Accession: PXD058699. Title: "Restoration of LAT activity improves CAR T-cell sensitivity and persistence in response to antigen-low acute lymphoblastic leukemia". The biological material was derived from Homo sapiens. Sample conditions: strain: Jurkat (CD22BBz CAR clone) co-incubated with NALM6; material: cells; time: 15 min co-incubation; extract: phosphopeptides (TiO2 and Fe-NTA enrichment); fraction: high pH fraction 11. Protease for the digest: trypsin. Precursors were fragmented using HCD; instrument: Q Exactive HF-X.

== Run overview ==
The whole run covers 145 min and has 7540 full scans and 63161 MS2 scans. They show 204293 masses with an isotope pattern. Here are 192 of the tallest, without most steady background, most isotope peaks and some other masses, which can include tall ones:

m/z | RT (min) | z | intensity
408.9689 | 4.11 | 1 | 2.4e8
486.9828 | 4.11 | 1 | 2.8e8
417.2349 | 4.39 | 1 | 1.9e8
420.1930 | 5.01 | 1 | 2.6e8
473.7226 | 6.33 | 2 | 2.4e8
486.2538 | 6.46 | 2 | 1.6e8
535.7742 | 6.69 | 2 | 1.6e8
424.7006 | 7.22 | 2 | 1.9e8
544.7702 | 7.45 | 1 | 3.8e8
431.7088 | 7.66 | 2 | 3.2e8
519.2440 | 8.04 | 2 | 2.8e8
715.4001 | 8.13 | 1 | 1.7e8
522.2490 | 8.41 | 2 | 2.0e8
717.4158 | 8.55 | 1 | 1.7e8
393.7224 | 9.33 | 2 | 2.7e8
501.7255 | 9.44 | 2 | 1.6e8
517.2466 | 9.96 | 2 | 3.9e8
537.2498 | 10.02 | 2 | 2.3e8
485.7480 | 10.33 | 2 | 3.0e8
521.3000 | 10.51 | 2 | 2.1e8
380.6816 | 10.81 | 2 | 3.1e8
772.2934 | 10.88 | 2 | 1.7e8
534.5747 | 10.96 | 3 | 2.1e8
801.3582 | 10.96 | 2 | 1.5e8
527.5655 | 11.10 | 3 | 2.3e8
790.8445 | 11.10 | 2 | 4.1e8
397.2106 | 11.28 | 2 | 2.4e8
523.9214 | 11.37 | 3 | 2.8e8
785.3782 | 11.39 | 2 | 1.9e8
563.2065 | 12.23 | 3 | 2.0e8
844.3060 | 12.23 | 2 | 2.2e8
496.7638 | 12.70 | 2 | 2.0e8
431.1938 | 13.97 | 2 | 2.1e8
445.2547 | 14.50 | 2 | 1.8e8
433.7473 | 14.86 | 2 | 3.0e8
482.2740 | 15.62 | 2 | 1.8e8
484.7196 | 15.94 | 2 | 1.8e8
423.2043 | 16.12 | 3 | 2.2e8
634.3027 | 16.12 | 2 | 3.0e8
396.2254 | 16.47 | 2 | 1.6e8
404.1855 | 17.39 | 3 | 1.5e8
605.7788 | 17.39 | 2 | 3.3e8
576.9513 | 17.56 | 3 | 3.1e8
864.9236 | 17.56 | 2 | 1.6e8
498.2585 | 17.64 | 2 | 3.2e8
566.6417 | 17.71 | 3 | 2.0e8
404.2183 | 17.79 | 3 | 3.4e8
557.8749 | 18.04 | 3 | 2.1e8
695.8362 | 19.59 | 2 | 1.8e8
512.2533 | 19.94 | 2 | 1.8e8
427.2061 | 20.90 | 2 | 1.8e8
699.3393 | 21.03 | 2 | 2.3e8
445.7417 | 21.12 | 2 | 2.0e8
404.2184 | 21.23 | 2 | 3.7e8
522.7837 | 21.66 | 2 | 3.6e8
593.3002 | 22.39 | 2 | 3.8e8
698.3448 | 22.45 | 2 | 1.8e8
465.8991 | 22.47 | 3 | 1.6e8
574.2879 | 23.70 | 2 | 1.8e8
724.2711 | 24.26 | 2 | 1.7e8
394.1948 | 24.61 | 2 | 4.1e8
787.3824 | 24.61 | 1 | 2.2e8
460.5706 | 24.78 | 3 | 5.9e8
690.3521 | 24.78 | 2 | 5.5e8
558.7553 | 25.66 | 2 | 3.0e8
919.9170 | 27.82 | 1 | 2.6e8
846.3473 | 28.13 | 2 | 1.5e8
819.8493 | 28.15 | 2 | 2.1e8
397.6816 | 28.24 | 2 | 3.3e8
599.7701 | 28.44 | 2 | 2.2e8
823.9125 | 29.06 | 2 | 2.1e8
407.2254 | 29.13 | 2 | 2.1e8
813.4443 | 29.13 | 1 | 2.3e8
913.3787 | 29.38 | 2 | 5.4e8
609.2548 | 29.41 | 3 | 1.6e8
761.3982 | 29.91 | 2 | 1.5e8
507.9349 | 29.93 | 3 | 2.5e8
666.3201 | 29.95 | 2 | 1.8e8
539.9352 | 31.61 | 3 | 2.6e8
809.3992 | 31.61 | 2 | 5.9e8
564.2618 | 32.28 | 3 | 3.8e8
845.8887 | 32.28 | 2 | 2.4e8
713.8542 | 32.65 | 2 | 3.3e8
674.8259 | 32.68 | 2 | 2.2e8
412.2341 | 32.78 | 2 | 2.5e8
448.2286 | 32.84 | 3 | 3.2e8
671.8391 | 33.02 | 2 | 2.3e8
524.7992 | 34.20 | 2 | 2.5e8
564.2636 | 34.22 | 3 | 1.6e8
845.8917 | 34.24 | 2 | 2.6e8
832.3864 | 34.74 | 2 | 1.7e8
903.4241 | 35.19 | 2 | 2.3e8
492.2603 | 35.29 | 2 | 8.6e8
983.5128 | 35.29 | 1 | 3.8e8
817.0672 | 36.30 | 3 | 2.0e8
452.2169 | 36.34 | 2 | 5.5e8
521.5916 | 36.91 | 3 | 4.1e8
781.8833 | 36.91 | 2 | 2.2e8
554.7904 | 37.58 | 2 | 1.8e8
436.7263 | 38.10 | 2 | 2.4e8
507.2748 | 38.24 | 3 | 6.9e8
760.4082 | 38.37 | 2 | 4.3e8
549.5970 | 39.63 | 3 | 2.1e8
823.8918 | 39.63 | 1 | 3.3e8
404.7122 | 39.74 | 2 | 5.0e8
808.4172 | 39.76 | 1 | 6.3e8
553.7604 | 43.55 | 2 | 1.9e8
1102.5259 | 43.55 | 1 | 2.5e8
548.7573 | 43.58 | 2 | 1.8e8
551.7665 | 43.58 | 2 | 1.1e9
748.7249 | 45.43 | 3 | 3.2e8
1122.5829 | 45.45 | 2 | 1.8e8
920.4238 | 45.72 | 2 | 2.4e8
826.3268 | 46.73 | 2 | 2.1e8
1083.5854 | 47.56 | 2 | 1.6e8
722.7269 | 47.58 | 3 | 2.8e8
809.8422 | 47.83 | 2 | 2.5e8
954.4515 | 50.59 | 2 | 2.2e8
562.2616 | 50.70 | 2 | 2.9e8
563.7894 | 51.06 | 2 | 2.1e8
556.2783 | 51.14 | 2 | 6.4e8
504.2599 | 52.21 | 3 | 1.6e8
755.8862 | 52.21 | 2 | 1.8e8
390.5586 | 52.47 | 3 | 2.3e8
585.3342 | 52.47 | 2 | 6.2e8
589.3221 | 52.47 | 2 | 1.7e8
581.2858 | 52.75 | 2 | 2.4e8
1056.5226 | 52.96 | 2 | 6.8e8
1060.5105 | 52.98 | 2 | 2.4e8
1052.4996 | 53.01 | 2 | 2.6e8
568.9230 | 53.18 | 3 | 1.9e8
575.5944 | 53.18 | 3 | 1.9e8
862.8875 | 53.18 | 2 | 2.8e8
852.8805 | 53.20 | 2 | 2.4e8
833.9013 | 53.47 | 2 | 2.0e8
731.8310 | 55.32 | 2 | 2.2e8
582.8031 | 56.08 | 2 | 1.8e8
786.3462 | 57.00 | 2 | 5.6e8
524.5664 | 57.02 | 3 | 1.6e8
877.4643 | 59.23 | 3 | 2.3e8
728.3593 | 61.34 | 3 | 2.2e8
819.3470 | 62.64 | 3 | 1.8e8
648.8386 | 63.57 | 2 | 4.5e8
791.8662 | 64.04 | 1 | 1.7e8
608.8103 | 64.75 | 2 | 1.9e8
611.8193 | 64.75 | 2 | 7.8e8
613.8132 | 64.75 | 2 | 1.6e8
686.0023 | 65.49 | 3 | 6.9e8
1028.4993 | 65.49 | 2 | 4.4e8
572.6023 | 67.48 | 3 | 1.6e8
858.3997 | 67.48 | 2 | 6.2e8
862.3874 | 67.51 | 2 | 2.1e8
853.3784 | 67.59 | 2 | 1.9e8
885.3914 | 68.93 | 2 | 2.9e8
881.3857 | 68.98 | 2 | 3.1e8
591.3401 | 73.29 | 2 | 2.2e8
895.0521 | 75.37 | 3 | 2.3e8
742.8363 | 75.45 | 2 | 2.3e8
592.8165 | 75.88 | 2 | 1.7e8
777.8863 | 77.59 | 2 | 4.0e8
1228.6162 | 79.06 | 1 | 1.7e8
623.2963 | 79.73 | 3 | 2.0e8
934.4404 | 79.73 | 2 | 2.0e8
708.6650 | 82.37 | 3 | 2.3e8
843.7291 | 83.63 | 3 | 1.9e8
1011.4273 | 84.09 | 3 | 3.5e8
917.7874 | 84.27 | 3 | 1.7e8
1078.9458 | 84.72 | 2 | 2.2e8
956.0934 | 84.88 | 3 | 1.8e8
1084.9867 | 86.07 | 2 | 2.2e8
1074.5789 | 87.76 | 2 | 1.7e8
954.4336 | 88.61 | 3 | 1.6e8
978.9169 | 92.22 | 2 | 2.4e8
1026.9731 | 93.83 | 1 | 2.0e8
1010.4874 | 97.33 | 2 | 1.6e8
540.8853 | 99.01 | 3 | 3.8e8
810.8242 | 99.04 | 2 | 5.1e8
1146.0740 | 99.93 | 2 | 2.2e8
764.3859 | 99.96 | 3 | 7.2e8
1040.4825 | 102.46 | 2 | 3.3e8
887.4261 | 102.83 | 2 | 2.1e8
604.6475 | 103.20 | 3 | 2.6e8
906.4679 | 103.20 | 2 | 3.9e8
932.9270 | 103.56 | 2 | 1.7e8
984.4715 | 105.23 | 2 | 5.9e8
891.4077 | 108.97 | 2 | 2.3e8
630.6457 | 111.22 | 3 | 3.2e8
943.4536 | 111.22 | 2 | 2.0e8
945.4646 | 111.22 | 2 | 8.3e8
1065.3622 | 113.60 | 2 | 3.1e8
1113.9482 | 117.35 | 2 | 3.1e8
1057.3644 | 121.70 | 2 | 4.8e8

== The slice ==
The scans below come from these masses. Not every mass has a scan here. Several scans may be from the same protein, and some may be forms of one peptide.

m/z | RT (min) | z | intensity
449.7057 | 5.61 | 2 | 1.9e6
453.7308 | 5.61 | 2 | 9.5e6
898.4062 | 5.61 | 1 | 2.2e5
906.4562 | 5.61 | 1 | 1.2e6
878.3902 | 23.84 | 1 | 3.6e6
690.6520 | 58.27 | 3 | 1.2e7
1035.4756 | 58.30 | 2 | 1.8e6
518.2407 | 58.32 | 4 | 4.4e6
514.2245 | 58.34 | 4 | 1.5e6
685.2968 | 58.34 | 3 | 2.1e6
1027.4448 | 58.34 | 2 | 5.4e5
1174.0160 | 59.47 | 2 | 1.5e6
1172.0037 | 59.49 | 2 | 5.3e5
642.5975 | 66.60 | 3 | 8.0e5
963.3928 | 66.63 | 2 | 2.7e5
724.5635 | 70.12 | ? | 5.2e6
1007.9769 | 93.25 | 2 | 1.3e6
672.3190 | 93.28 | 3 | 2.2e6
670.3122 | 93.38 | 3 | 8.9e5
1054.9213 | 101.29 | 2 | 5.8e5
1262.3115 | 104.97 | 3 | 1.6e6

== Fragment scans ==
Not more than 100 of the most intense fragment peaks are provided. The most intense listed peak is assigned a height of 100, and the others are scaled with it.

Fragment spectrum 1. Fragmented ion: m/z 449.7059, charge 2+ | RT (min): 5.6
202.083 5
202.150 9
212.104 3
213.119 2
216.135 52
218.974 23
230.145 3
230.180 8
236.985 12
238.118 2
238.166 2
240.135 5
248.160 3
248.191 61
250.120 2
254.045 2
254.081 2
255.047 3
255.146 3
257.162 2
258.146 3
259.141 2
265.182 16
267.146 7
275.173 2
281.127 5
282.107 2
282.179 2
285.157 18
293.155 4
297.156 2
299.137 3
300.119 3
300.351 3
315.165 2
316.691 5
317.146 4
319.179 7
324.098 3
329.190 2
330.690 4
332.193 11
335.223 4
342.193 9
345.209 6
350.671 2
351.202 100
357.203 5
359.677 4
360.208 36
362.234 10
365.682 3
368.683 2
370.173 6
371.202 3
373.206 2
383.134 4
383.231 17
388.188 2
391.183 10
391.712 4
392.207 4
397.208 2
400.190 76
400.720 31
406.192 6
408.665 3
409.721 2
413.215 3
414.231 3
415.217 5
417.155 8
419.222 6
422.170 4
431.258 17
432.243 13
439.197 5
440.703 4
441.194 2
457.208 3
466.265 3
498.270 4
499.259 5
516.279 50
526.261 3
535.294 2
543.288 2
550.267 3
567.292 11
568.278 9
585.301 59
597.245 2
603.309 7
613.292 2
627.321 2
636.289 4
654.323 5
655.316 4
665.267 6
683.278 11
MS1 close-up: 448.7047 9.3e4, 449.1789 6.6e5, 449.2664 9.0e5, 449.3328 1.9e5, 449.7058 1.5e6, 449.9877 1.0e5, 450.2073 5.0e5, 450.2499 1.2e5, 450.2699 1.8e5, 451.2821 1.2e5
Peptide call: SKS(+79.97)PSGQK (99%)
Source protein: RNA-binding protein 12 (RBM12, Q9NTZ6)
Fragment annotation: 216.14 (b2+) | 257.16 (y2-H2O+) | 258.15 (y2-NH3+) | 275.17 (y2+) | 285.16 (b3-H3PO4+) | 293.16 (y6-H3PO4++) | 315.17 (y3-NH3+) | 332.19 (y3+) | 357.20 (y7-H3PO4++) | 370.17 (int. PSGQ) | 383.13 (b3+) | 400.72 (p-H3PO4++) | 406.19 (y7++) | 419.22 (y4+) | 440.70 (p-H2O++) | 441.19 (p-NH3++) | 498.27 (y5-H2O+) | 516.28 (y5+) | 526.26 (b6-H3PO4+) | 585.30 (y6-H3PO4+) | 654.32 (b7-H3PO4+) | 665.27 (y6-H2O+) | 683.28 (y6+)

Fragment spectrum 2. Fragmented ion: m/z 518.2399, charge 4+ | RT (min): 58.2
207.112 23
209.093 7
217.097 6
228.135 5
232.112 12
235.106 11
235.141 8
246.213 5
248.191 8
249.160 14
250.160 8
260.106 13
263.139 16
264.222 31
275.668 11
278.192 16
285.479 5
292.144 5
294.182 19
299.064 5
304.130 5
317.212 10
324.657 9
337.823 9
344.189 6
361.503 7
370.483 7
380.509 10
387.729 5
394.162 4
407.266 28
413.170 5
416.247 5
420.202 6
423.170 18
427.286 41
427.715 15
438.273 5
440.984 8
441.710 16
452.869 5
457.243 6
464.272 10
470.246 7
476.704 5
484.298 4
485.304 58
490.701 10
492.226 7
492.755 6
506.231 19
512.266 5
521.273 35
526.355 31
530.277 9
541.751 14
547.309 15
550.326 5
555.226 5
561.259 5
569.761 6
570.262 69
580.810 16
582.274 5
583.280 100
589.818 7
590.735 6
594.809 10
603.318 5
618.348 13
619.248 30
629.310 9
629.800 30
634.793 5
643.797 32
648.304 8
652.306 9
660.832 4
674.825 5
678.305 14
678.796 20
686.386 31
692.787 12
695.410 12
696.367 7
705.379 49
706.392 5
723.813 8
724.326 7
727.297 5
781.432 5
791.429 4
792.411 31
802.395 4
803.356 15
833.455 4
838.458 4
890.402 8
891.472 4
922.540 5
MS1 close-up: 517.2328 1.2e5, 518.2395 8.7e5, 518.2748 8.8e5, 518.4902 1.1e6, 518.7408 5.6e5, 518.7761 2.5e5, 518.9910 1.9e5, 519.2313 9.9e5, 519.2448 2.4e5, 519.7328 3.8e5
Peptide call: SR(+6.02)S(+79.97)R(+6.02)S(+79.97)PHEAGFC(+57.02)VYLK(+4.03) (75%); or S(+79.97)R(+6.02)SR(+6.02)S(+79.97)PHEAGFC(+57.02)VYLK(+4.03) (20%)
These differ only in where the modification sits.
Source protein: RNA-binding protein 12 (RBM12, Q9NTZ6)
Fragment annotation (best match): 246.21 (y2-H2O+) | 250.16 (b2+) | 264.22 (y2+) | 324.66 (b5-H3PO4++) | 370.48 (b8+++) | 394.16 (b9+++) | 413.17 (b10+++) | 423.17 (int. C(+57.02)VY) | 427.29 (y3+) | 441.71 (b7-H3PO4++) | 490.70 (b7++) | 506.23 (b8-H3PO4++) | 526.36 (y4+) | 541.75 (b9-H3PO4++) | 555.23 (b8++) | 570.26 (b10-H3PO4++) | 590.74 (b9++) | 619.25 (b10++) | 643.80 (b11-H3PO4++) | 648.30 (b5-H3PO4+) | 686.39 (y5+) | 692.79 (b11++) | 723.81 (b12-H3PO4++) | 833.46 (y6+)

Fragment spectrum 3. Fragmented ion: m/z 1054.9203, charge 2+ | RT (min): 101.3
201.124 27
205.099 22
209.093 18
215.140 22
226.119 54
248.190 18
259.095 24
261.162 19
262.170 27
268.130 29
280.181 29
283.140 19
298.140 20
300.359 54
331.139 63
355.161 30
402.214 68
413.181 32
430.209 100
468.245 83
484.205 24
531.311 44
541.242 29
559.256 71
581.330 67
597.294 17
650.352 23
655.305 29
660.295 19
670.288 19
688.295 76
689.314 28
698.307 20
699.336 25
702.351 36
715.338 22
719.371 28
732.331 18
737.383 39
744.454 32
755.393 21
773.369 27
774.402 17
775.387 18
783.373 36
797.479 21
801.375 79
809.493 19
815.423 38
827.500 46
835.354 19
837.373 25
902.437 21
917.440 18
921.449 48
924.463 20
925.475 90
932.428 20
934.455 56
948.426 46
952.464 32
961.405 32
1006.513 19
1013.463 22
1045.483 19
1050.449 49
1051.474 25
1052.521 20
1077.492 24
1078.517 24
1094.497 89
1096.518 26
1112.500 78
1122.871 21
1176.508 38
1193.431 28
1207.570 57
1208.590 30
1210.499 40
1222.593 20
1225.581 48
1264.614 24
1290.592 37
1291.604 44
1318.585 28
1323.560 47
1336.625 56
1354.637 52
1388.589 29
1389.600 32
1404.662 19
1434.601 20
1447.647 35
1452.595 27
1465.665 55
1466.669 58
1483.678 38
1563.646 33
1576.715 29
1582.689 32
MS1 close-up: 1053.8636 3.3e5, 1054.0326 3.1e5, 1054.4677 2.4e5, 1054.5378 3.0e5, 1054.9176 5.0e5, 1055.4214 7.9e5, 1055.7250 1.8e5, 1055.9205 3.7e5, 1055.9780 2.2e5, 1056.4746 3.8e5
Peptide call: GFGS(+79.97)VEELC(+57.02)TNSS(+79.97)LGMEK(+4.03) (85%); or GFGS(+79.97)VEELC(+57.02)TNS(+79.97)SLGMEK(+4.03) (10%)
These differ only in where the modification sits.
Source protein: DNA excision repair protein ERCC-6-like (ERCC6L, Q2NKX8)
Fragment annotation (best match): 205.10 (b2+) | 262.17 (y2-H2O+) | 280.18 (y2+) | 331.14 (b4-H3PO4+) | 430.21 (b5-H3PO4+) | 468.25 (y4+) | 559.26 (b6-H3PO4+) | 581.33 (y5+) | 650.35 (y6-H3PO4+) | 688.30 (b7-H3PO4+) | 737.38 (y7-H3PO4+) | 801.38 (b8-H3PO4+) | 835.35 (y7+) | 952.46 (y9-H3PO4+) | 961.41 (b9-H3PO4+) | 1050.45 (y9+) | 1112.50 (y10-H3PO4+) | 1176.51 (b11-H3PO4+) | 1193.43 (y10-NH3+) | 1210.50 (y10+) | 1225.58 (y11-H3PO4+) | 1323.56 (y11+) | 1354.64 (y12-H3PO4+) | 1434.60 (y12-H2O+) | 1452.60 (y12+) | 1483.68 (y13-H3PO4+) | 1563.65 (y13-H2O+)

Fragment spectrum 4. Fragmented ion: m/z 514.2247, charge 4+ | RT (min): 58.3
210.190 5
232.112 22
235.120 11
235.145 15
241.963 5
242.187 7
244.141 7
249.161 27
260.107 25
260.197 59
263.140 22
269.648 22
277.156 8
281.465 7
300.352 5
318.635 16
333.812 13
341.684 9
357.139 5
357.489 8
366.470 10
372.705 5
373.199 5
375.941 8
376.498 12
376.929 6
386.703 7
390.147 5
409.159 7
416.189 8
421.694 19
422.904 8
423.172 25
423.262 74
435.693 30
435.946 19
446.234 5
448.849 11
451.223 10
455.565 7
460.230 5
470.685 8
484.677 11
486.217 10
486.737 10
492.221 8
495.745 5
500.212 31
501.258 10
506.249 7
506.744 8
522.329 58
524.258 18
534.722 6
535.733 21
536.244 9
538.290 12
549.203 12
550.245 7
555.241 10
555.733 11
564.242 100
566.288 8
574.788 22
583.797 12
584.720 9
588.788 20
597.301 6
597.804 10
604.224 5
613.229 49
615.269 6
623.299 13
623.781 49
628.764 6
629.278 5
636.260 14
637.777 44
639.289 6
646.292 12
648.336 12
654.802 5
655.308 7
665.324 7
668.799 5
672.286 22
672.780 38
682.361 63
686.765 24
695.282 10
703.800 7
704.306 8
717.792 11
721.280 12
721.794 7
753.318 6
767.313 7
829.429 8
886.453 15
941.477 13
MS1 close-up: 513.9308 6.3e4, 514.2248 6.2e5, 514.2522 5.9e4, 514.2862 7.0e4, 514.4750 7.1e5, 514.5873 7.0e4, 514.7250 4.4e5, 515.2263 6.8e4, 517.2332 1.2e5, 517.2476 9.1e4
Peptide call: SRS(+79.97)RS(+79.97)PHEAGFC(+57.02)VYLK (70%); or S(+79.97)RSRS(+79.97)PHEAGFC(+57.02)VYLK (20%); or S(+79.97)RS(+79.97)RSPHEAGFC(+57.02)VYLK (5%)
These differ only in where the modification sits.
Source protein: RNA-binding protein 12 (RBM12, Q9NTZ6)
Fragment annotation (best match): 232.11 (int. C(+57.02)V-CO) | 235.12 (int. PH) | 235.15 (int. VY-CO) | 242.19 (y2-H2O+) | 244.14 (b2+) | 249.16 (int. YL-CO) | 260.11 (int. C(+57.02)V) | 260.20 (y2+) | 263.14 (int. VY) | 277.16 (int. YL) | 318.64 (b5-H3PO4++) | 341.68 (y5++) | 366.47 (b8+++) | 390.15 (b9+++) | 409.16 (b10+++) | 423.17 (int. C(+57.02)VY) | 423.26 (y3+) | 435.69 (b7-H3PO4++) | 484.68 (b7++) | 492.22 (int. PHEAG) | 500.21 (b8-H3PO4++) | 522.33 (y4+) | 535.73 (b9-H3PO4++) | 549.20 (b8++) | 564.24 (b10-H3PO4++) | 584.72 (b9++) | 604.22 (b10-H2O++) | 613.23 (b10++) | 636.26 (b5-H3PO4+) | 637.78 (b11-H3PO4++) | 639.29 (int. PHEAGF) | 682.36 (y5+) | 686.77 (b11++) | 717.79 (b12-H3PO4++) | 829.43 (y6+) | 886.45 (y7+)

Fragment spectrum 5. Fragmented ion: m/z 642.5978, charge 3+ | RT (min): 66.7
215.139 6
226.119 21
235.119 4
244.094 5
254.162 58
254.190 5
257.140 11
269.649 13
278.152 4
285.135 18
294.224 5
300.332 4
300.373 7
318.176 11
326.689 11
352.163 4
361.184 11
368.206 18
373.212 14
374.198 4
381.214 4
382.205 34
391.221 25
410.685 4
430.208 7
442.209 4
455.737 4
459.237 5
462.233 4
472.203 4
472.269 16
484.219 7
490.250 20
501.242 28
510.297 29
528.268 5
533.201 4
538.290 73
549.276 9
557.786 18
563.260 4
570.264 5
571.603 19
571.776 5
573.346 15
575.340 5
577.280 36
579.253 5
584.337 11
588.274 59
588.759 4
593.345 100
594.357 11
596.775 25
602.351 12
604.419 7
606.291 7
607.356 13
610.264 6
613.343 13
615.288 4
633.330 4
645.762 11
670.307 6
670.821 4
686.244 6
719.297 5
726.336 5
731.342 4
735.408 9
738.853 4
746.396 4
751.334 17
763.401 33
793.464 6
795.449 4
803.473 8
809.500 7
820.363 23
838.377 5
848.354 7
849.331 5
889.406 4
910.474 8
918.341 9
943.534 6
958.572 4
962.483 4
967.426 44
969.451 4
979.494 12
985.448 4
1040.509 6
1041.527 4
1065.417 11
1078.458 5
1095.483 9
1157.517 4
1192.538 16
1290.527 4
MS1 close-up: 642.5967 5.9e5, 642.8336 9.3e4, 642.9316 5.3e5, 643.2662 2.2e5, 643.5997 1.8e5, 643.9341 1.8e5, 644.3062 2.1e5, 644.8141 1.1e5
Peptide call: RPHFPQFS(+79.97)YSAS(+79.97)GRE (95%)
Source protein: RAC-gamma serine/threonine-protein kinase (AKT3, Q9Y243)
Fragment annotation: 254.16 (b2+) | 269.65 (b4++) | 318.18 (b5++) | 361.18 (y3+) | 373.21 (b3-H2O+) | 374.20 (b3-NH3+) | 382.21 (b6++) | 391.22 (b3+) | 430.21 (y4-H3PO4+) | 455.74 (b7++) | 490.25 (b8-H3PO4++) | 501.24 (y5-H3PO4+) | 510.30 (a4+) | 538.29 (b4+) | 571.78 (b9-H3PO4++) | 588.27 (y6-H3PO4+) | 645.76 (y11-H3PO4++) | 719.30 (y12-H3PO4++) | 735.41 (a6+) | 751.33 (y7-H3PO4+) | 763.40 (b6+) | 910.47 (b7+) | 918.34 (y8-H3PO4+) | 979.49 (b8-H3PO4+) | 1065.42 (y9-H3PO4+) | 1290.53 (y11-H3PO4+)

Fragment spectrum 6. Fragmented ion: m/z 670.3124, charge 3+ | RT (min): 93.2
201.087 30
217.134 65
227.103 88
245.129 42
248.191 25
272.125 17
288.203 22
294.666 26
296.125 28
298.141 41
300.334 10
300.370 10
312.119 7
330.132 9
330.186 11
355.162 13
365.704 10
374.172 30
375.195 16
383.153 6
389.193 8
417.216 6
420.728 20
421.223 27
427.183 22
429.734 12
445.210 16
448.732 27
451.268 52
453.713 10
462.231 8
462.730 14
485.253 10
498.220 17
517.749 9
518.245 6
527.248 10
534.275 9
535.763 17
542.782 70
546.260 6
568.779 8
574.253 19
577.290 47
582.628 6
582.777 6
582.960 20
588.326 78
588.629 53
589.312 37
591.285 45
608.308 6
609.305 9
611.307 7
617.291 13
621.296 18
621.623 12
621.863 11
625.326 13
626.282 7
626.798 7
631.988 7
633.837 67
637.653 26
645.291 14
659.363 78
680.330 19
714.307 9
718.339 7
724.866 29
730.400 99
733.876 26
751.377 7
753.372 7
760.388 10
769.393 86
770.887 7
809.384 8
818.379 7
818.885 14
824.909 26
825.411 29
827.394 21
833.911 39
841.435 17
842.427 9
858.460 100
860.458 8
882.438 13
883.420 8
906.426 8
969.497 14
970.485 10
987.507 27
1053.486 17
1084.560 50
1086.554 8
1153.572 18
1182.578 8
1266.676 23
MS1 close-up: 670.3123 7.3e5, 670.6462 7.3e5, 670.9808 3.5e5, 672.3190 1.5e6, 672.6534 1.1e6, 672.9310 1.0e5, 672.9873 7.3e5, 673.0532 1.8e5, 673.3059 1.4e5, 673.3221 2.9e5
Peptide call: FPEAEALS(+79.97)PEQAAHYLR (99%)
Source protein: DNA excision repair protein ERCC-6-like (ERCC6L, Q2NKX8)
Fragment annotation: 201.09 (int. EA) | 217.13 (a2+) | 227.10 (int. PE) | 245.13 (b2+) | 272.13 (int. AEA) | 288.20 (y2+) | 294.67 (y4++) | 298.14 (int. PEA) | 312.12 (int. EAE-H2O) | 330.13 (int. EAE) | 330.19 (y5++) | 355.16 (int. PEQ) | 365.70 (y6++) | 374.17 (b3+) | 417.22 (a4+) | 421.22 (y7-NH3++) | 427.18 (int. PEAE) | 429.73 (y7++) | 445.21 (b4+) | 451.27 (y3+) | 485.25 (y8-H2O++) | 498.22 (int. PEAEA) | 534.28 (y9-NH3++) | 542.78 (y9++) | 546.26 (a5+) | 574.25 (b5+) | 577.29 (y10-H3PO4++) | 588.33 (y4+) | 611.31 (int. PEAEAL) | 617.29 (a6+) | 626.28 (y10++) | 633.84 (y11-H3PO4++) | 637.65 (p-H3PO4+++) | 645.29 (b6+) | 659.36 (y5+) | 718.34 (y12++) | 730.40 (y6+) | 733.88 (y13-H3PO4++) | 769.39 (y14-H3PO4++) | 809.38 (y14-H2O++) | 818.38 (y14++) | 818.89 (y14++ isotope) | 827.39 (b8-H3PO4+) | 833.91 (y15-H3PO4++) | 841.44 (y7-NH3+) | 858.46 (y7+) | 882.44 (y16-H3PO4++) | 969.50 (y8-H2O+) | 970.49 (y8-NH3+) | 987.51 (y8+) | 1053.49 (b10-H3PO4+) | 1084.56 (y9+) | 1153.57 (y10-H3PO4+) | 1266.68 (y11-H3PO4+)

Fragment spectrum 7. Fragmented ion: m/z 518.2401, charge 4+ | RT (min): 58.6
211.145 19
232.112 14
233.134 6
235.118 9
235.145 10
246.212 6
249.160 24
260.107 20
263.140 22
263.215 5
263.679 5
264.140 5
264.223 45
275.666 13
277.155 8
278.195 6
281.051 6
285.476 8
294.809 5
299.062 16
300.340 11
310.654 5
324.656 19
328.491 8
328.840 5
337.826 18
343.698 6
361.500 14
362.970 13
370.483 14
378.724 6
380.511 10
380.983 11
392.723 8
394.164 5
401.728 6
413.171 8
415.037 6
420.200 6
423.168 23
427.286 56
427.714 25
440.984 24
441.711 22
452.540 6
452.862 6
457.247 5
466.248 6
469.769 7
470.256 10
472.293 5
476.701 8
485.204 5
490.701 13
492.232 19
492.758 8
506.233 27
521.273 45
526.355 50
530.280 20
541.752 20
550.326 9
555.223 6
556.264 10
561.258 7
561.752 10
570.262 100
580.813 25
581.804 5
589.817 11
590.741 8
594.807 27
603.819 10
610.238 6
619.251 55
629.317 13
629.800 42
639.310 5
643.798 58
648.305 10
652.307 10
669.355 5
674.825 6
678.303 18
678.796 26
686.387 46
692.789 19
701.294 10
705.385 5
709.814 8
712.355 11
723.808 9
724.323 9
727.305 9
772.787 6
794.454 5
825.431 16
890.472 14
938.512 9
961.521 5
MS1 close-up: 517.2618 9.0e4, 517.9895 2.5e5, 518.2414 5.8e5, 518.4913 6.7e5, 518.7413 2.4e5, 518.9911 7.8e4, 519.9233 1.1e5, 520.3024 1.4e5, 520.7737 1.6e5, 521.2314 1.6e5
Peptide call: S(+79.97)R(+6.02)SR(+6.02)S(+79.97)PHEAGFC(+57.02)VYLK(+4.03) (45%); or SR(+6.02)S(+79.97)R(+6.02)S(+79.97)PHEAGFC(+57.02)VYLK(+4.03) (40%); or S(+79.97)R(+6.02)S(+79.97)R(+6.02)SPHEAGFC(+57.02)VYLK(+4.03) (10%)
These differ only in where the modification sits.
Source protein: RNA-binding protein 12 (RBM12, Q9NTZ6)
Fragment annotation (best match): 232.11 (int. C(+57.02)V-CO) | 235.12 (int. PH) | 235.15 (int. VY-CO) | 246.21 (y2-H2O+) | 249.16 (int. YL-CO) | 260.11 (int. C(+57.02)V) | 263.14 (int. VY) | 263.68 (y4++) | 264.22 (y2+) | 277.16 (int. YL) | 324.66 (b5-H3PO4++) | 343.70 (y5++) | 370.48 (b8+++) | 394.16 (b9+++) | 413.17 (b10+++) | 423.17 (int. C(+57.02)VY) | 427.29 (y3+) | 441.71 (b7-H3PO4++) | 490.70 (b7++) | 506.23 (b8-H3PO4++) | 526.36 (y4+) | 541.75 (b9-H3PO4++) | 555.22 (b8++) | 570.26 (b10-H3PO4++) | 590.74 (b9++) | 619.25 (b10++) | 643.80 (b11-H3PO4++) | 648.31 (b5-H3PO4+) | 669.36 (y5-NH3+) | 686.39 (y5+) | 692.79 (b11++) | 723.81 (b12-H3PO4++) | 890.47 (y7+) | 961.52 (y8+)

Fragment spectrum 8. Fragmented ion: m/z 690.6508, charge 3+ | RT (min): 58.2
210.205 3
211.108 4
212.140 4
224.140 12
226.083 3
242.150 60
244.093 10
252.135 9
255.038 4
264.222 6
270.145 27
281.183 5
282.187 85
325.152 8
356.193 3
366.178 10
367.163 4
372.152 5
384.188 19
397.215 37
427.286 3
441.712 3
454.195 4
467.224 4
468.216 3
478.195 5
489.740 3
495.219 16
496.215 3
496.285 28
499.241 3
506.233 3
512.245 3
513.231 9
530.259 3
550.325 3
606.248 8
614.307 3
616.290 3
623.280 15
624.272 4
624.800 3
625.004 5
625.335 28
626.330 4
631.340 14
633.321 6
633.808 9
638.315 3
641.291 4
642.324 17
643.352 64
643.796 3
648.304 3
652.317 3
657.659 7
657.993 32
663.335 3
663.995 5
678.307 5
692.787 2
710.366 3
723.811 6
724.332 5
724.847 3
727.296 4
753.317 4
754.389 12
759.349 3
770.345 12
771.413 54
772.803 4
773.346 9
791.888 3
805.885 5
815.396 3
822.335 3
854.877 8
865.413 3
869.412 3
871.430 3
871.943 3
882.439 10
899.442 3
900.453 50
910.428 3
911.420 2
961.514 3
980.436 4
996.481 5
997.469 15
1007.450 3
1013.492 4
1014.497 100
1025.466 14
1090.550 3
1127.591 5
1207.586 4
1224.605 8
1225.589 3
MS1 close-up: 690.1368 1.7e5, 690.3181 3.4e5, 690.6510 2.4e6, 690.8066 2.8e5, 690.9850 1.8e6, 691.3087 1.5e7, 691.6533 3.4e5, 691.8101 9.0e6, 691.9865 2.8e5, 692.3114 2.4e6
Peptide call: SR(+6.02)S(+79.97)R(+6.02)S(+79.97)PHEAGFC(+57.02)VYLK(+4.03) (40%); or S(+79.97)R(+6.02)SR(+6.02)S(+79.97)PHEAGFC(+57.02)VYLK(+4.03) (40%); or S(+79.97)R(+6.02)S(+79.97)R(+6.02)SPHEAGFC(+57.02)VYLK(+4.03) (10%)
These differ only in where the modification sits.
Source protein: RNA-binding protein 12 (RBM12, Q9NTZ6)
Fragment annotation (best match): 264.22 (y2+) | 427.29 (y3+) | 441.71 (b7-H3PO4++) | 506.23 (b8-H3PO4++) | 614.31 (y10++) | 643.80 (b11-H3PO4++) | 648.30 (b5-H3PO4+) | 657.99 (p-H3PO4+++) | 692.79 (b11++) | 723.81 (b12-H3PO4++) | 772.80 (b12++) | 773.35 (b13-H3PO4++) | 822.34 (b13++) | 854.88 (b14-H3PO4++) | 911.42 (b15-H3PO4++) | 961.51 (y8+) | 1090.55 (y9+)

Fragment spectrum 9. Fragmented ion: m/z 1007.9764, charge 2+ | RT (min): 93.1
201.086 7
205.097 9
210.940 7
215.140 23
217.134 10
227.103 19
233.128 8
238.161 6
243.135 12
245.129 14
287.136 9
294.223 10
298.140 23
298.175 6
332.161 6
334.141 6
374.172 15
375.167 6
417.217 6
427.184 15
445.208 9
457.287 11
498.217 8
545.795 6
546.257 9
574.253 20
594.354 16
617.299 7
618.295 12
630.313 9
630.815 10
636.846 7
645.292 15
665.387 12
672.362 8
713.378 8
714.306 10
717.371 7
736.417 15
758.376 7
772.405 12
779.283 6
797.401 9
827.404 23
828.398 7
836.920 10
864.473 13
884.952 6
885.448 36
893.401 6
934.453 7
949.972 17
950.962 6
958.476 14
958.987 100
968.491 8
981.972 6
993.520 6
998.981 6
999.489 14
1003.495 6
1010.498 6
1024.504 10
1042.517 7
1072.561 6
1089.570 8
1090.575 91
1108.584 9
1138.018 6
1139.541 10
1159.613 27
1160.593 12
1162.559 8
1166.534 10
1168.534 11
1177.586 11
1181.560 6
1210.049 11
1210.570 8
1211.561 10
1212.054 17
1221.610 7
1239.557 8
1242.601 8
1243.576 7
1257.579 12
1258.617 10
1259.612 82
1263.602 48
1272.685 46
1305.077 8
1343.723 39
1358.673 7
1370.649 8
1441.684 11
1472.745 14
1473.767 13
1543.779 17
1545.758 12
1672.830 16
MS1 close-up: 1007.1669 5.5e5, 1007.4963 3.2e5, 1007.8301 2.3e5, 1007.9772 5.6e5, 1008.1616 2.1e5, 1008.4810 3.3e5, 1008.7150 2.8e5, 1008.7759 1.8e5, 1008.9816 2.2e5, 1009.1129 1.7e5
Against scan 6, the neutral mass is about 6.02 Da heavier. Shared peaks include scan 6's b2+, b3+, b4+, b5+ and b6+. Shifted by that mass: scan 6's y2+ to 294.22, y3+ to 457.29, y4+ to 594.35, y5+ to 665.39, y6+ to 736.42.
Peptide call: FPEAEALS(+79.97)PEQAAHYLR(+6.02) (99%)
Source protein: DNA excision repair protein ERCC-6-like (ERCC6L, Q2NKX8)
Fragment annotation: 201.09 (int. EA) | 217.13 (a2+) | 227.10 (int. PE) | 245.13 (b2+) | 294.22 (y2+) | 298.14 (int. PEA) | 374.17 (b3+) | 417.22 (a4+) | 427.18 (int. PEAE) | 445.21 (b4+) | 457.29 (y3+) | 545.80 (y9++) | 546.26 (a5+) | 574.25 (b5+) | 594.35 (y4+) | 617.30 (a6+) | 636.85 (y11-H3PO4++) | 645.29 (b6+) | 665.39 (y5+) | 672.36 (y12-H3PO4++) | 736.42 (y6+) | 758.38 (b7+) | 772.41 (y14-H3PO4++) | 827.40 (b8-H3PO4+) | 836.92 (y15-H3PO4++) | 864.47 (y7+) | 885.45 (y16-H3PO4++) | 934.45 (y16++) | 958.99 (p-H3PO4++) | 993.52 (y8+) | 998.98 (p-H2O++) | 999.49 (p-H2O++ isotope) | 1072.56 (y9-H2O+) | 1090.58 (y9+) | 1159.61 (y10-H3PO4+) | 1181.56 (b11-H3PO4+) | 1239.56 (y10-H2O+) | 1257.58 (y10+) | 1272.69 (y11-H3PO4+) | 1343.72 (y12-H3PO4+) | 1370.65 (y11+) | 1441.68 (y12+) | 1472.75 (y13-H3PO4+) | 1543.78 (y14-H3PO4+) | 1672.83 (y15-H3PO4+)

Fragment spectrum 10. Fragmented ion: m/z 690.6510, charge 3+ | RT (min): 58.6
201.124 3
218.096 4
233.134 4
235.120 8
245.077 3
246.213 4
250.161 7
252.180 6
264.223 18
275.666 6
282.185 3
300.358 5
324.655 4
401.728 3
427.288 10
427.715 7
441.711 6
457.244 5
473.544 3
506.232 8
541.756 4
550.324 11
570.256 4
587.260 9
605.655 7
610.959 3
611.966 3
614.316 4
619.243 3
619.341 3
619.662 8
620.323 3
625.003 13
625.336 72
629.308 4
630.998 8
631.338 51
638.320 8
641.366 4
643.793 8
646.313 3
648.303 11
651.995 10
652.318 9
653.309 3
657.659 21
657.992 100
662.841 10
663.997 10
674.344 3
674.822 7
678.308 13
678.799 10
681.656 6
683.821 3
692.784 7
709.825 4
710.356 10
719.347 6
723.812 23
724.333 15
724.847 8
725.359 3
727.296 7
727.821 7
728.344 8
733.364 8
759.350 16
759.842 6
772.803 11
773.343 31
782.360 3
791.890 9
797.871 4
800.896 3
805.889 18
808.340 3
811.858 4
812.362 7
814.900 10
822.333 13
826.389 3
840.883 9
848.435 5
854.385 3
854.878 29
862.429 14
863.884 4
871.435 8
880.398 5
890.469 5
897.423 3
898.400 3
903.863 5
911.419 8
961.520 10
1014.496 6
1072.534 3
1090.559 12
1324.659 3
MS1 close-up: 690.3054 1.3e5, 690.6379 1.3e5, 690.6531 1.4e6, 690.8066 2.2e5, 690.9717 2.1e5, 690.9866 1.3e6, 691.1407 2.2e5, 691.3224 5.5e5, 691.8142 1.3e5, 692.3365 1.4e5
Peptide call: SR(+6.02)S(+79.97)R(+6.02)S(+79.97)PHEAGFC(+57.02)VYLK(+4.03) (95%)
Source protein: RNA-binding protein 12 (RBM12, Q9NTZ6)
Fragment annotation: 233.13 (b2-NH3+) | 246.21 (y2-H2O+) | 250.16 (b2+) | 264.22 (y2+) | 324.66 (b5-H3PO4++) | 427.29 (y3+) | 441.71 (b7-H3PO4++) | 506.23 (b8-H3PO4++) | 541.76 (b9-H3PO4++) | 570.26 (b10-H3PO4++) | 614.32 (y10++) | 619.24 (b10++) | 643.79 (b11-H3PO4++) | 648.30 (b5-H3PO4+) | 657.99 (p-H3PO4+++) | 662.84 (y11++) | 692.78 (b11++) | 723.81 (b12-H3PO4++) | 772.80 (b12++) | 773.34 (b13-H3PO4++) | 822.33 (b13++) | 854.88 (b14-H3PO4++) | 890.47 (y7+) | 903.86 (b14++) | 911.42 (b15-H3PO4++) | 961.52 (y8+) | 1072.53 (y9-H2O+) | 1090.56 (y9+) | 1324.66 (y11+)

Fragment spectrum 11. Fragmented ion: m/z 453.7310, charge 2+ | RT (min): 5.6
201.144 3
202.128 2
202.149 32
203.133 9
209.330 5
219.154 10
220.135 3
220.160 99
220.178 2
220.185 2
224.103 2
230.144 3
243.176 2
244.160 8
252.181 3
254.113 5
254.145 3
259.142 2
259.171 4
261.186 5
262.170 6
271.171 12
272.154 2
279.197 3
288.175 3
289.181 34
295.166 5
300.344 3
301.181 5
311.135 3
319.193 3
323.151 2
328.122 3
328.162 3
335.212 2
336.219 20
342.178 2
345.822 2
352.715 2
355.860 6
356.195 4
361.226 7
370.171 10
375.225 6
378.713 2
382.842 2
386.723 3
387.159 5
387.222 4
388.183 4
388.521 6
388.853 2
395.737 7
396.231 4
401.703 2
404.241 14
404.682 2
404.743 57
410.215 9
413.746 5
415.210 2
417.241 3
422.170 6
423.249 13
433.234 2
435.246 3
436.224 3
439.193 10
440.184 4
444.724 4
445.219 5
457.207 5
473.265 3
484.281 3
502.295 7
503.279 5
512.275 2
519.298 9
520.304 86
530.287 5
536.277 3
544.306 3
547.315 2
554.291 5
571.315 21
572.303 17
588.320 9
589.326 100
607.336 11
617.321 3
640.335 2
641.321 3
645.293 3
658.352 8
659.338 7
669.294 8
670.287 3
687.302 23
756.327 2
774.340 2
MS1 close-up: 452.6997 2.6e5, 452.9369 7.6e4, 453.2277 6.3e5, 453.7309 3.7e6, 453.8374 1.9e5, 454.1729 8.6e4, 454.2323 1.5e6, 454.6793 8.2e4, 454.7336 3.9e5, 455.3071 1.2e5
Peptide call: SK(+4.03)S(+79.97)PSGQK(+4.03) (99%)
Source protein: RNA-binding protein 12 (RBM12, Q9NTZ6)
Fragment annotation: 202.15 (b2-H2O+) | 203.13 (b2-NH3+) | 220.16 (b2+) | 261.19 (y2-H2O+) | 262.17 (y2-NH3+) | 279.20 (y2+) | 289.18 (b3-H3PO4+) | 295.17 (y6-H3PO4++) | 319.19 (y3-NH3+) | 336.22 (y3+) | 361.23 (y7-H3PO4++) | 370.17 (int. PSGQ) | 387.16 (b3+) | 401.70 (y7-NH3++) | 404.74 (p-H3PO4++) | 410.22 (y7++) | 423.25 (y4+) | 444.72 (p-H2O++) | 445.22 (p-NH3++) | 473.27 (b5-H3PO4+) | 502.30 (y5-H2O+) | 503.28 (y5-NH3+) | 520.30 (y5+) | 530.29 (b6-H3PO4+) | 589.33 (y6-H3PO4+) | 658.35 (b7-H3PO4+) | 669.29 (y6-H2O+) | 687.30 (y6+) | 756.33 (b7+)

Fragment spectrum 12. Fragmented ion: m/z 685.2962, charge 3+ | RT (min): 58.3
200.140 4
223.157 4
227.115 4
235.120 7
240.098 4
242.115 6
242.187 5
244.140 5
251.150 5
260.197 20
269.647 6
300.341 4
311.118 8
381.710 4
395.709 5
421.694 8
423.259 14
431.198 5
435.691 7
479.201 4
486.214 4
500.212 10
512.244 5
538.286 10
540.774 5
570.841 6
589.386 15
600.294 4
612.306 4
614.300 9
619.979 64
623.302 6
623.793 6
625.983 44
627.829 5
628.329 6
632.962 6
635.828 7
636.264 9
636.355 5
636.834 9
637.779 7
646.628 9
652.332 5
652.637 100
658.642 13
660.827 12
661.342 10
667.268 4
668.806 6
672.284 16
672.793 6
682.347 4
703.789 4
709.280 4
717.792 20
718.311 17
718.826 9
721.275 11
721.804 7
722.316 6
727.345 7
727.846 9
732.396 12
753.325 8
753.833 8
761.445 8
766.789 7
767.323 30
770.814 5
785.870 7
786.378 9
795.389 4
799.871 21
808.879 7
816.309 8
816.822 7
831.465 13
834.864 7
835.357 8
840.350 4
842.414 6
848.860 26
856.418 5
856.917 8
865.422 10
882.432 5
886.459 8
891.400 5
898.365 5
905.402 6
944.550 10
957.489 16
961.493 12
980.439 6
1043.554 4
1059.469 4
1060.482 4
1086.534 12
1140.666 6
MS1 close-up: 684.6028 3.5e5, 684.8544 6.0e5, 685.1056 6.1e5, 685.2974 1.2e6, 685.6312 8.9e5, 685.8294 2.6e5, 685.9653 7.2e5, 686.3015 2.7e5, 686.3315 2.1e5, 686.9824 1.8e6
Peptide call: SRS(+79.97)RS(+79.97)PHEAGFC(+57.02)VYLK (85%); or S(+79.97)RSRS(+79.97)PHEAGFC(+57.02)VYLK (10%)
These differ only in where the modification sits.
Source protein: RNA-binding protein 12 (RBM12, Q9NTZ6)
Fragment annotation (best match): 227.12 (b2-NH3+) | 242.19 (y2-H2O+) | 244.14 (b2+) | 260.20 (y2+) | 423.26 (y3+) | 435.69 (b7-H3PO4++) | 500.21 (b8-H3PO4++) | 612.31 (y10++) | 636.26 (b5-H3PO4+) | 637.78 (b11-H3PO4++) | 652.64 (p-H3PO4+++) | 660.83 (y11++) | 682.35 (y5+) | 717.79 (b12-H3PO4++) | 766.79 (b12++) | 767.32 (b13-H3PO4++) | 816.31 (b13++) | 848.86 (b14-H3PO4++) | 886.46 (y7+) | 905.40 (b15-H3PO4++) | 957.49 (y8+) | 1086.53 (y9+)

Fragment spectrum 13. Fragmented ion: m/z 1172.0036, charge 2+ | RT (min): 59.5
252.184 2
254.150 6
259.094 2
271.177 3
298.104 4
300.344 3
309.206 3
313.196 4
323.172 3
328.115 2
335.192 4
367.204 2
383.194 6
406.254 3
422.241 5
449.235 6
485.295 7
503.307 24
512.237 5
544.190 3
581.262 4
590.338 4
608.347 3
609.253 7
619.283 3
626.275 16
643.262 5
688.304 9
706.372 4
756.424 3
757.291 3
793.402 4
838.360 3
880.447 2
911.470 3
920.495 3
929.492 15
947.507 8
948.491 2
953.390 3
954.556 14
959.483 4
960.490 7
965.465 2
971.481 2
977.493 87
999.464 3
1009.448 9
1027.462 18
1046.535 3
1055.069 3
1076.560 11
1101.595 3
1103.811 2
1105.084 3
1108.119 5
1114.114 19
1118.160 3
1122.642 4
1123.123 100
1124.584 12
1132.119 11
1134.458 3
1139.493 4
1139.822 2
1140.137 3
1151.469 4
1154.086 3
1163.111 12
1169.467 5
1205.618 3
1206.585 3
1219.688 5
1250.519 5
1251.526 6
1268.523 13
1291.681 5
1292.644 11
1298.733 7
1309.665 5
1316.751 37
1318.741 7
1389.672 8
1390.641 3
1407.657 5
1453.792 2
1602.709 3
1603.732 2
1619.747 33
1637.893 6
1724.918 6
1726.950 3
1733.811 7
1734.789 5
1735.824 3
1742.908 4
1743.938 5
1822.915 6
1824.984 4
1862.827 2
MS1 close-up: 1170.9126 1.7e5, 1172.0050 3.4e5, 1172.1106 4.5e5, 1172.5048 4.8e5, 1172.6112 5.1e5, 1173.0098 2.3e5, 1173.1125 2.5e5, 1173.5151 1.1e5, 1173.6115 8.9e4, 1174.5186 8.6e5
Peptide call: LS(+79.97)AEENPDDSEVPSSSGINSTK (99%)
Source protein: General transcription factor 3C polypeptide 3 (GTF3C3, Q9Y5Q9)
Fragment annotation: 254.15 (b3-H3PO4+) | 328.12 (int. PDD) | 335.19 (y3+) | 383.19 (b4-H3PO4+) | 449.24 (y4+) | 512.24 (b5-H3PO4+) | 544.19 (int. PDDSE) | 626.28 (b6-H3PO4+) | 643.26 (int. PDDSEV) | 706.37 (y7+) | 793.40 (y8+) | 838.36 (b8-H3PO4+) | 880.45 (y9+) | 953.39 (b9-H3PO4+) | 959.48 (y10-H2O+) | 977.49 (y10+) | 1076.56 (y11+) | 1169.47 (b11-H3PO4+) | 1205.62 (y12+) | 1268.52 (b12-H3PO4+) | 1292.64 (y13+) | 1389.67 (y14-H2O+) | 1390.64 (y14-NH3+) | 1407.66 (y14+) | 1602.71 (y16-NH3+) | 1619.75 (y16+) | 1733.81 (y17+) | 1862.83 (y18+)

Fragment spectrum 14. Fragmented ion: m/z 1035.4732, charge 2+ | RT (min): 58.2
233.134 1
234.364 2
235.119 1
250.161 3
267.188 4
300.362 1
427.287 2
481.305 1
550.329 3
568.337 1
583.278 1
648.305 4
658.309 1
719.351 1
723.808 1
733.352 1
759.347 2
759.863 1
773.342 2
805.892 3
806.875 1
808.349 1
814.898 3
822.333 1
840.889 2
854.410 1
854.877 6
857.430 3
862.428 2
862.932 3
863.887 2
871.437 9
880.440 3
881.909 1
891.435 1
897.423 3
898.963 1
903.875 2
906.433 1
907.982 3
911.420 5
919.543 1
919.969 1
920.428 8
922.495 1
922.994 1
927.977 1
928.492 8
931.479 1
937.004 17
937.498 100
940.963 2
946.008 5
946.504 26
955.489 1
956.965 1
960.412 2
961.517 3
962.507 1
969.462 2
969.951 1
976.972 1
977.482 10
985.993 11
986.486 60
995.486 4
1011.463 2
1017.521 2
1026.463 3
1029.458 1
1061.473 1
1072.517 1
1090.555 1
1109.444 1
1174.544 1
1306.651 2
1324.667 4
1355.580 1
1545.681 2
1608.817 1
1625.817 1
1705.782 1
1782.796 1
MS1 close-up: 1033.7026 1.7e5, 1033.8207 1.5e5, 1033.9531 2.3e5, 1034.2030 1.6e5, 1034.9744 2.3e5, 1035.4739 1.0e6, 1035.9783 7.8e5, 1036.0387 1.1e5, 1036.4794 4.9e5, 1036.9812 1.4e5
Same neutral mass as scan 10, in a different charge state and at about the same time. Shared peaks include that scan's b2+, b13++, b14++, y3+, y8+, y9+ and y11+.
Peptide call: SR(+6.02)S(+79.97)R(+6.02)S(+79.97)PHEAGFC(+57.02)VYLK(+4.03) (90%); or S(+79.97)R(+6.02)SR(+6.02)S(+79.97)PHEAGFC(+57.02)VYLK(+4.03) (5%)
These differ only in where the modification sits.
Source protein: RNA-binding protein 12 (RBM12, Q9NTZ6)
Fragment annotation (best match): 233.13 (b2-NH3+) | 250.16 (b2+) | 427.29 (y3+) | 481.31 (b4-H3PO4+) | 648.31 (b5-H3PO4+) | 723.81 (b12-H3PO4++) | 773.34 (b13-H3PO4++) | 822.33 (b13++) | 854.88 (b14-H3PO4++) | 903.88 (b14++) | 911.42 (b15-H3PO4++) | 960.41 (b15++) | 961.52 (y8+) | 986.49 (p-H3PO4++) | 1011.46 (b8-H3PO4+) | 1026.46 (p-H2O++) | 1090.56 (y9+) | 1109.44 (b8+) | 1306.65 (y11-H2O+) | 1324.67 (y11+) | 1545.68 (b13-H3PO4+)

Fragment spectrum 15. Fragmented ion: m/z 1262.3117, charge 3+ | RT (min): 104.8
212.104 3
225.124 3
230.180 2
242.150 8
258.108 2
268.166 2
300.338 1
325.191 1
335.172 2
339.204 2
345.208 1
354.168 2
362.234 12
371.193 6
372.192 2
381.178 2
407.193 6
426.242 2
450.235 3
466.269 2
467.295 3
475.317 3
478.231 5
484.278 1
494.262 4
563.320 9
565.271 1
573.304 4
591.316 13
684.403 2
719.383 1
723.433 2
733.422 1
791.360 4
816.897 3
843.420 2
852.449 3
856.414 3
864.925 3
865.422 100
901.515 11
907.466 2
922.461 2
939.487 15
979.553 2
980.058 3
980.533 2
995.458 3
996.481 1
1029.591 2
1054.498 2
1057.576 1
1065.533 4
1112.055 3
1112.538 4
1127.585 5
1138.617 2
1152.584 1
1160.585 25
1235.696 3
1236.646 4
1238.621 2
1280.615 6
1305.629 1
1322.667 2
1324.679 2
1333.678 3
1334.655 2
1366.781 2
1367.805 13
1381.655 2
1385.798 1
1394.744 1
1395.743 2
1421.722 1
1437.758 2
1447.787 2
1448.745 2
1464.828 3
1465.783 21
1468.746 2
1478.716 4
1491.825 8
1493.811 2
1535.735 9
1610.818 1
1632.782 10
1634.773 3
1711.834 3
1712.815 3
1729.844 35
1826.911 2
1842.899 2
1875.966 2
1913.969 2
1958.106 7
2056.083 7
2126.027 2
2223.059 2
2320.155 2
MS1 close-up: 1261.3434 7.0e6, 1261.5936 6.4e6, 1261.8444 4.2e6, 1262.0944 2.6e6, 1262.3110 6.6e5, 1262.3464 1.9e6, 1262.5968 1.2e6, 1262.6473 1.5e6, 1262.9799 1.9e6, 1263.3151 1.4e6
Peptide call: K(+4.03)PPGT(+79.97)PPPSALPLGAPPPDALPPGPTPEDSPSLETGSR(+6.02) (98%)
Source protein: Golgi reassembly-stacking protein 1 (GORASP1, Q9BQQ3)
Fragment annotation: 230.18 (b2+) | 242.15 (int. LGA) | 268.17 (int. PLG) | 325.19 (y3+) | 339.20 (int. PLGA) | 381.18 (int. PPDA) | 407.19 (int. PPPD) | 426.24 (y4+) | 450.24 (int. PPPSA) | 466.27 (int. PPSAL) | 467.30 (b5-H3PO4+) | 478.23 (int. PPPDA) | 494.26 (int. PPDAL) | 563.32 (int. PPPSAL) | 565.27 (b5+) | 591.32 (int. PPPDAL) | 684.40 (b15-H3PO4++) | 816.90 (y16++) | 852.45 (y8+) | 856.41 (b8+) | 865.42 (y17++) | 922.46 (y9-NH3+) | 939.49 (y9+) | 979.55 (b21-H3PO4++) | 980.06 (b21-H3PO4++ isotope) | 996.48 (b10-H2O+) | 1029.59 (b11-H3PO4+) | 1054.50 (y10+) | 1112.06 (y22++) | 1127.59 (b11+) | 1160.59 (y23++) | 1280.62 (y12+) | 1367.81 (b15-H3PO4+) | 1381.66 (y13+) | 1394.74 (b14+) | 1395.74 (b14+ isotope) | 1421.72 (y29++) | 1447.79 (b15-H2O+) | 1448.75 (b15-NH3+) | 1464.83 (b16-H3PO4+) | 1465.78 (b15+) | 1478.72 (y14+) | 1535.74 (y15+) | 1610.82 (y33++) | 1632.78 (y16+) | 1711.83 (y17-H2O+) | 1712.82 (y17-NH3+) | 1729.84 (y17+) | 1826.91 (y37++) | 1842.90 (y18+) | 1913.97 (y19+) | 1958.11 (b21-H3PO4+) | 2056.08 (b21+) | 2126.03 (y21+) | 2223.06 (y22+) | 2320.16 (y23+)

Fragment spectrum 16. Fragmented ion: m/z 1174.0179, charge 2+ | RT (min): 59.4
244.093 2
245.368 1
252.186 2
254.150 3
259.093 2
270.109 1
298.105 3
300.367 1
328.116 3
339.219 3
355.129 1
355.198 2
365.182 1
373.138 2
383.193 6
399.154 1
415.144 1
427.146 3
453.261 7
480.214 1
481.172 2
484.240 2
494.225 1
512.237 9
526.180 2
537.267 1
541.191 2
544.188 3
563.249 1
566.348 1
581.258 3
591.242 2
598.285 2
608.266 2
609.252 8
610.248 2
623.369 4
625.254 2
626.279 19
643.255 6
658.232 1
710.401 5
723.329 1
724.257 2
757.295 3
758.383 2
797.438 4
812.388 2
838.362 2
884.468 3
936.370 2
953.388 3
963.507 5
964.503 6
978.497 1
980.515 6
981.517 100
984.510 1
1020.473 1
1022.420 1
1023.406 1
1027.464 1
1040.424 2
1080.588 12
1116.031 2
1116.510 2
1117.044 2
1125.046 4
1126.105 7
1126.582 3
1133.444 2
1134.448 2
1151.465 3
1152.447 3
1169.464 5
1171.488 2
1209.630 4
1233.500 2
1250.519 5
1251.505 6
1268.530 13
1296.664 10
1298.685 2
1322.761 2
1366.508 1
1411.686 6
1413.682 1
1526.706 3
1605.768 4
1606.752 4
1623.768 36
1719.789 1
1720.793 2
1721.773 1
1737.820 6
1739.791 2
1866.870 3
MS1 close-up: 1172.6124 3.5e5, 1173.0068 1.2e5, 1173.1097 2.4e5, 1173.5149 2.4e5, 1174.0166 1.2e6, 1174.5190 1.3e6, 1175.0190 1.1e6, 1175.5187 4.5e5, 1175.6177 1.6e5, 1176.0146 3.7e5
Compared with scan 13, the neutral mass is about 4.03 Da heavier. Shifted by that mass: scan 13's y3+ to 339.22, y4+ to 453.26, y7+ to 710.40, y8+ to 797.44, y9+ to 884.47.
Peptide call: LS(+79.97)AEENPDDSEVPSSSGINSTK(+4.03) (99%)
Source protein: General transcription factor 3C polypeptide 3 (GTF3C3, Q9Y5Q9)
Fragment annotation: 244.09 (int. EN) | 252.19 (y2+) | 254.15 (b3-H3PO4+) | 259.09 (int. EE) | 328.12 (int. PDD) | 339.22 (y3+) | 373.14 (int. EEN) | 383.19 (b4-H3PO4+) | 415.14 (int. PDDS) | 453.26 (y4+) | 481.17 (b4+) | 512.24 (b5-H3PO4+) | 544.19 (int. PDDSE) | 566.35 (y5+) | 623.37 (y6+) | 626.28 (b6-H3PO4+) | 643.26 (int. PDDSEV) | 710.40 (y7+) | 723.33 (b7-H3PO4+) | 724.26 (b6+) | 797.44 (y8+) | 812.39 (y16++) | 838.36 (b8-H3PO4+) | 884.47 (y9+) | 953.39 (b9-H3PO4+) | 963.51 (y10-H2O+) | 964.50 (y10-H2O+ isotope) | 981.52 (y10+) | 1040.42 (b10-H3PO4+) | 1080.59 (y11+) | 1169.46 (b11-H3PO4+) | 1209.63 (y12+) | 1268.53 (b12-H3PO4+) | 1296.66 (y13+) | 1366.51 (b12+) | 1411.69 (y14+) | 1526.71 (y15+) | 1605.77 (y16-H2O+) | 1606.75 (y16-NH3+) | 1623.77 (y16+) | 1719.79 (y17-H2O+) | 1720.79 (y17-NH3+) | 1737.82 (y17+) | 1866.87 (y18+)

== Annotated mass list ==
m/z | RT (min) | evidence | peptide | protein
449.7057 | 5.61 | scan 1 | SKS(+79.97)PSGQK | RBM12
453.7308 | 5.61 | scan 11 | SK(+4.03)S(+79.97)PSGQK(+4.03) | RBM12
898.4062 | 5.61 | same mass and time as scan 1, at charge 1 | SKS(+79.97)PSGQK | RBM12
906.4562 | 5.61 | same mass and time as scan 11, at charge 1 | SK(+4.03)S(+79.97)PSGQK(+4.03) | RBM12
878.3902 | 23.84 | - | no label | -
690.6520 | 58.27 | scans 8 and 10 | SR(+6.02)S(+79.97)R(+6.02)S(+79.97)PHEAGFC(+57.02)VYLK(+4.03) | RBM12
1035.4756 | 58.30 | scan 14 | SR(+6.02)S(+79.97)R(+6.02)S(+79.97)PHEAGFC(+57.02)VYLK(+4.03) (site uncertain) | RBM12
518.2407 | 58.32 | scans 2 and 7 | SR(+6.02)S(+79.97)R(+6.02)S(+79.97)PHEAGFC(+57.02)VYLK(+4.03) (site uncertain) | RBM12
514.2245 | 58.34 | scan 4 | SRS(+79.97)RS(+79.97)PHEAGFC(+57.02)VYLK (site uncertain) | RBM12
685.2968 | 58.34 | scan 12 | SRS(+79.97)RS(+79.97)PHEAGFC(+57.02)VYLK (site uncertain) | RBM12
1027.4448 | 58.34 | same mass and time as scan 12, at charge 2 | SRS(+79.97)RS(+79.97)PHEAGFC(+57.02)VYLK (site uncertain) | RBM12
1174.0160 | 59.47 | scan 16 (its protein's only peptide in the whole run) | LS(+79.97)AEENPDDSEVPSSSGINSTK(+4.03) | GTF3C3 (rests on one peptide)
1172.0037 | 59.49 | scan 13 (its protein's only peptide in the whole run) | LS(+79.97)AEENPDDSEVPSSSGINSTK | GTF3C3 (rests on one peptide)
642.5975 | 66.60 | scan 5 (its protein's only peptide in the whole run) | RPHFPQFS(+79.97)YSAS(+79.97)GRE | AKT3 (rests on one peptide)
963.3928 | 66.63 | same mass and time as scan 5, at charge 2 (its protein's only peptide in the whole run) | RPHFPQFS(+79.97)YSAS(+79.97)GRE | AKT3 (rests on one peptide)
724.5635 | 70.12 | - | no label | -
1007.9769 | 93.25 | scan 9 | FPEAEALS(+79.97)PEQAAHYLR(+6.02) | ERCC6L
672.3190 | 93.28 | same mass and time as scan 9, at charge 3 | FPEAEALS(+79.97)PEQAAHYLR(+6.02) | ERCC6L
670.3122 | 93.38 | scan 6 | FPEAEALS(+79.97)PEQAAHYLR | ERCC6L
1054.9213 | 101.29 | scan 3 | GFGS(+79.97)VEELC(+57.02)TNSS(+79.97)LGMEK(+4.03) (site uncertain) | ERCC6L
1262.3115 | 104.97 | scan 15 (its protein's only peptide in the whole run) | K(+4.03)PPGT(+79.97)PPPSALPLGAPPPDALPPGPTPEDSPSLETGSR(+6.02) | GORASP1 (rests on one peptide)

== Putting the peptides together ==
- Scans 1, 2, 4, 7, 8, 10, 11, 12 and 14: 2 peptides of RNA-binding protein 12 (RBM12, Q9NTZ6). These scans cover residues 411-418 and 420-435 of its 932 residues.
- Scans 3, 6 and 9: 2 peptides of DNA excision repair protein ERCC-6-like (ERCC6L, Q2NKX8). These scans cover residues 7-23 and 817-834 of its 1250 residues.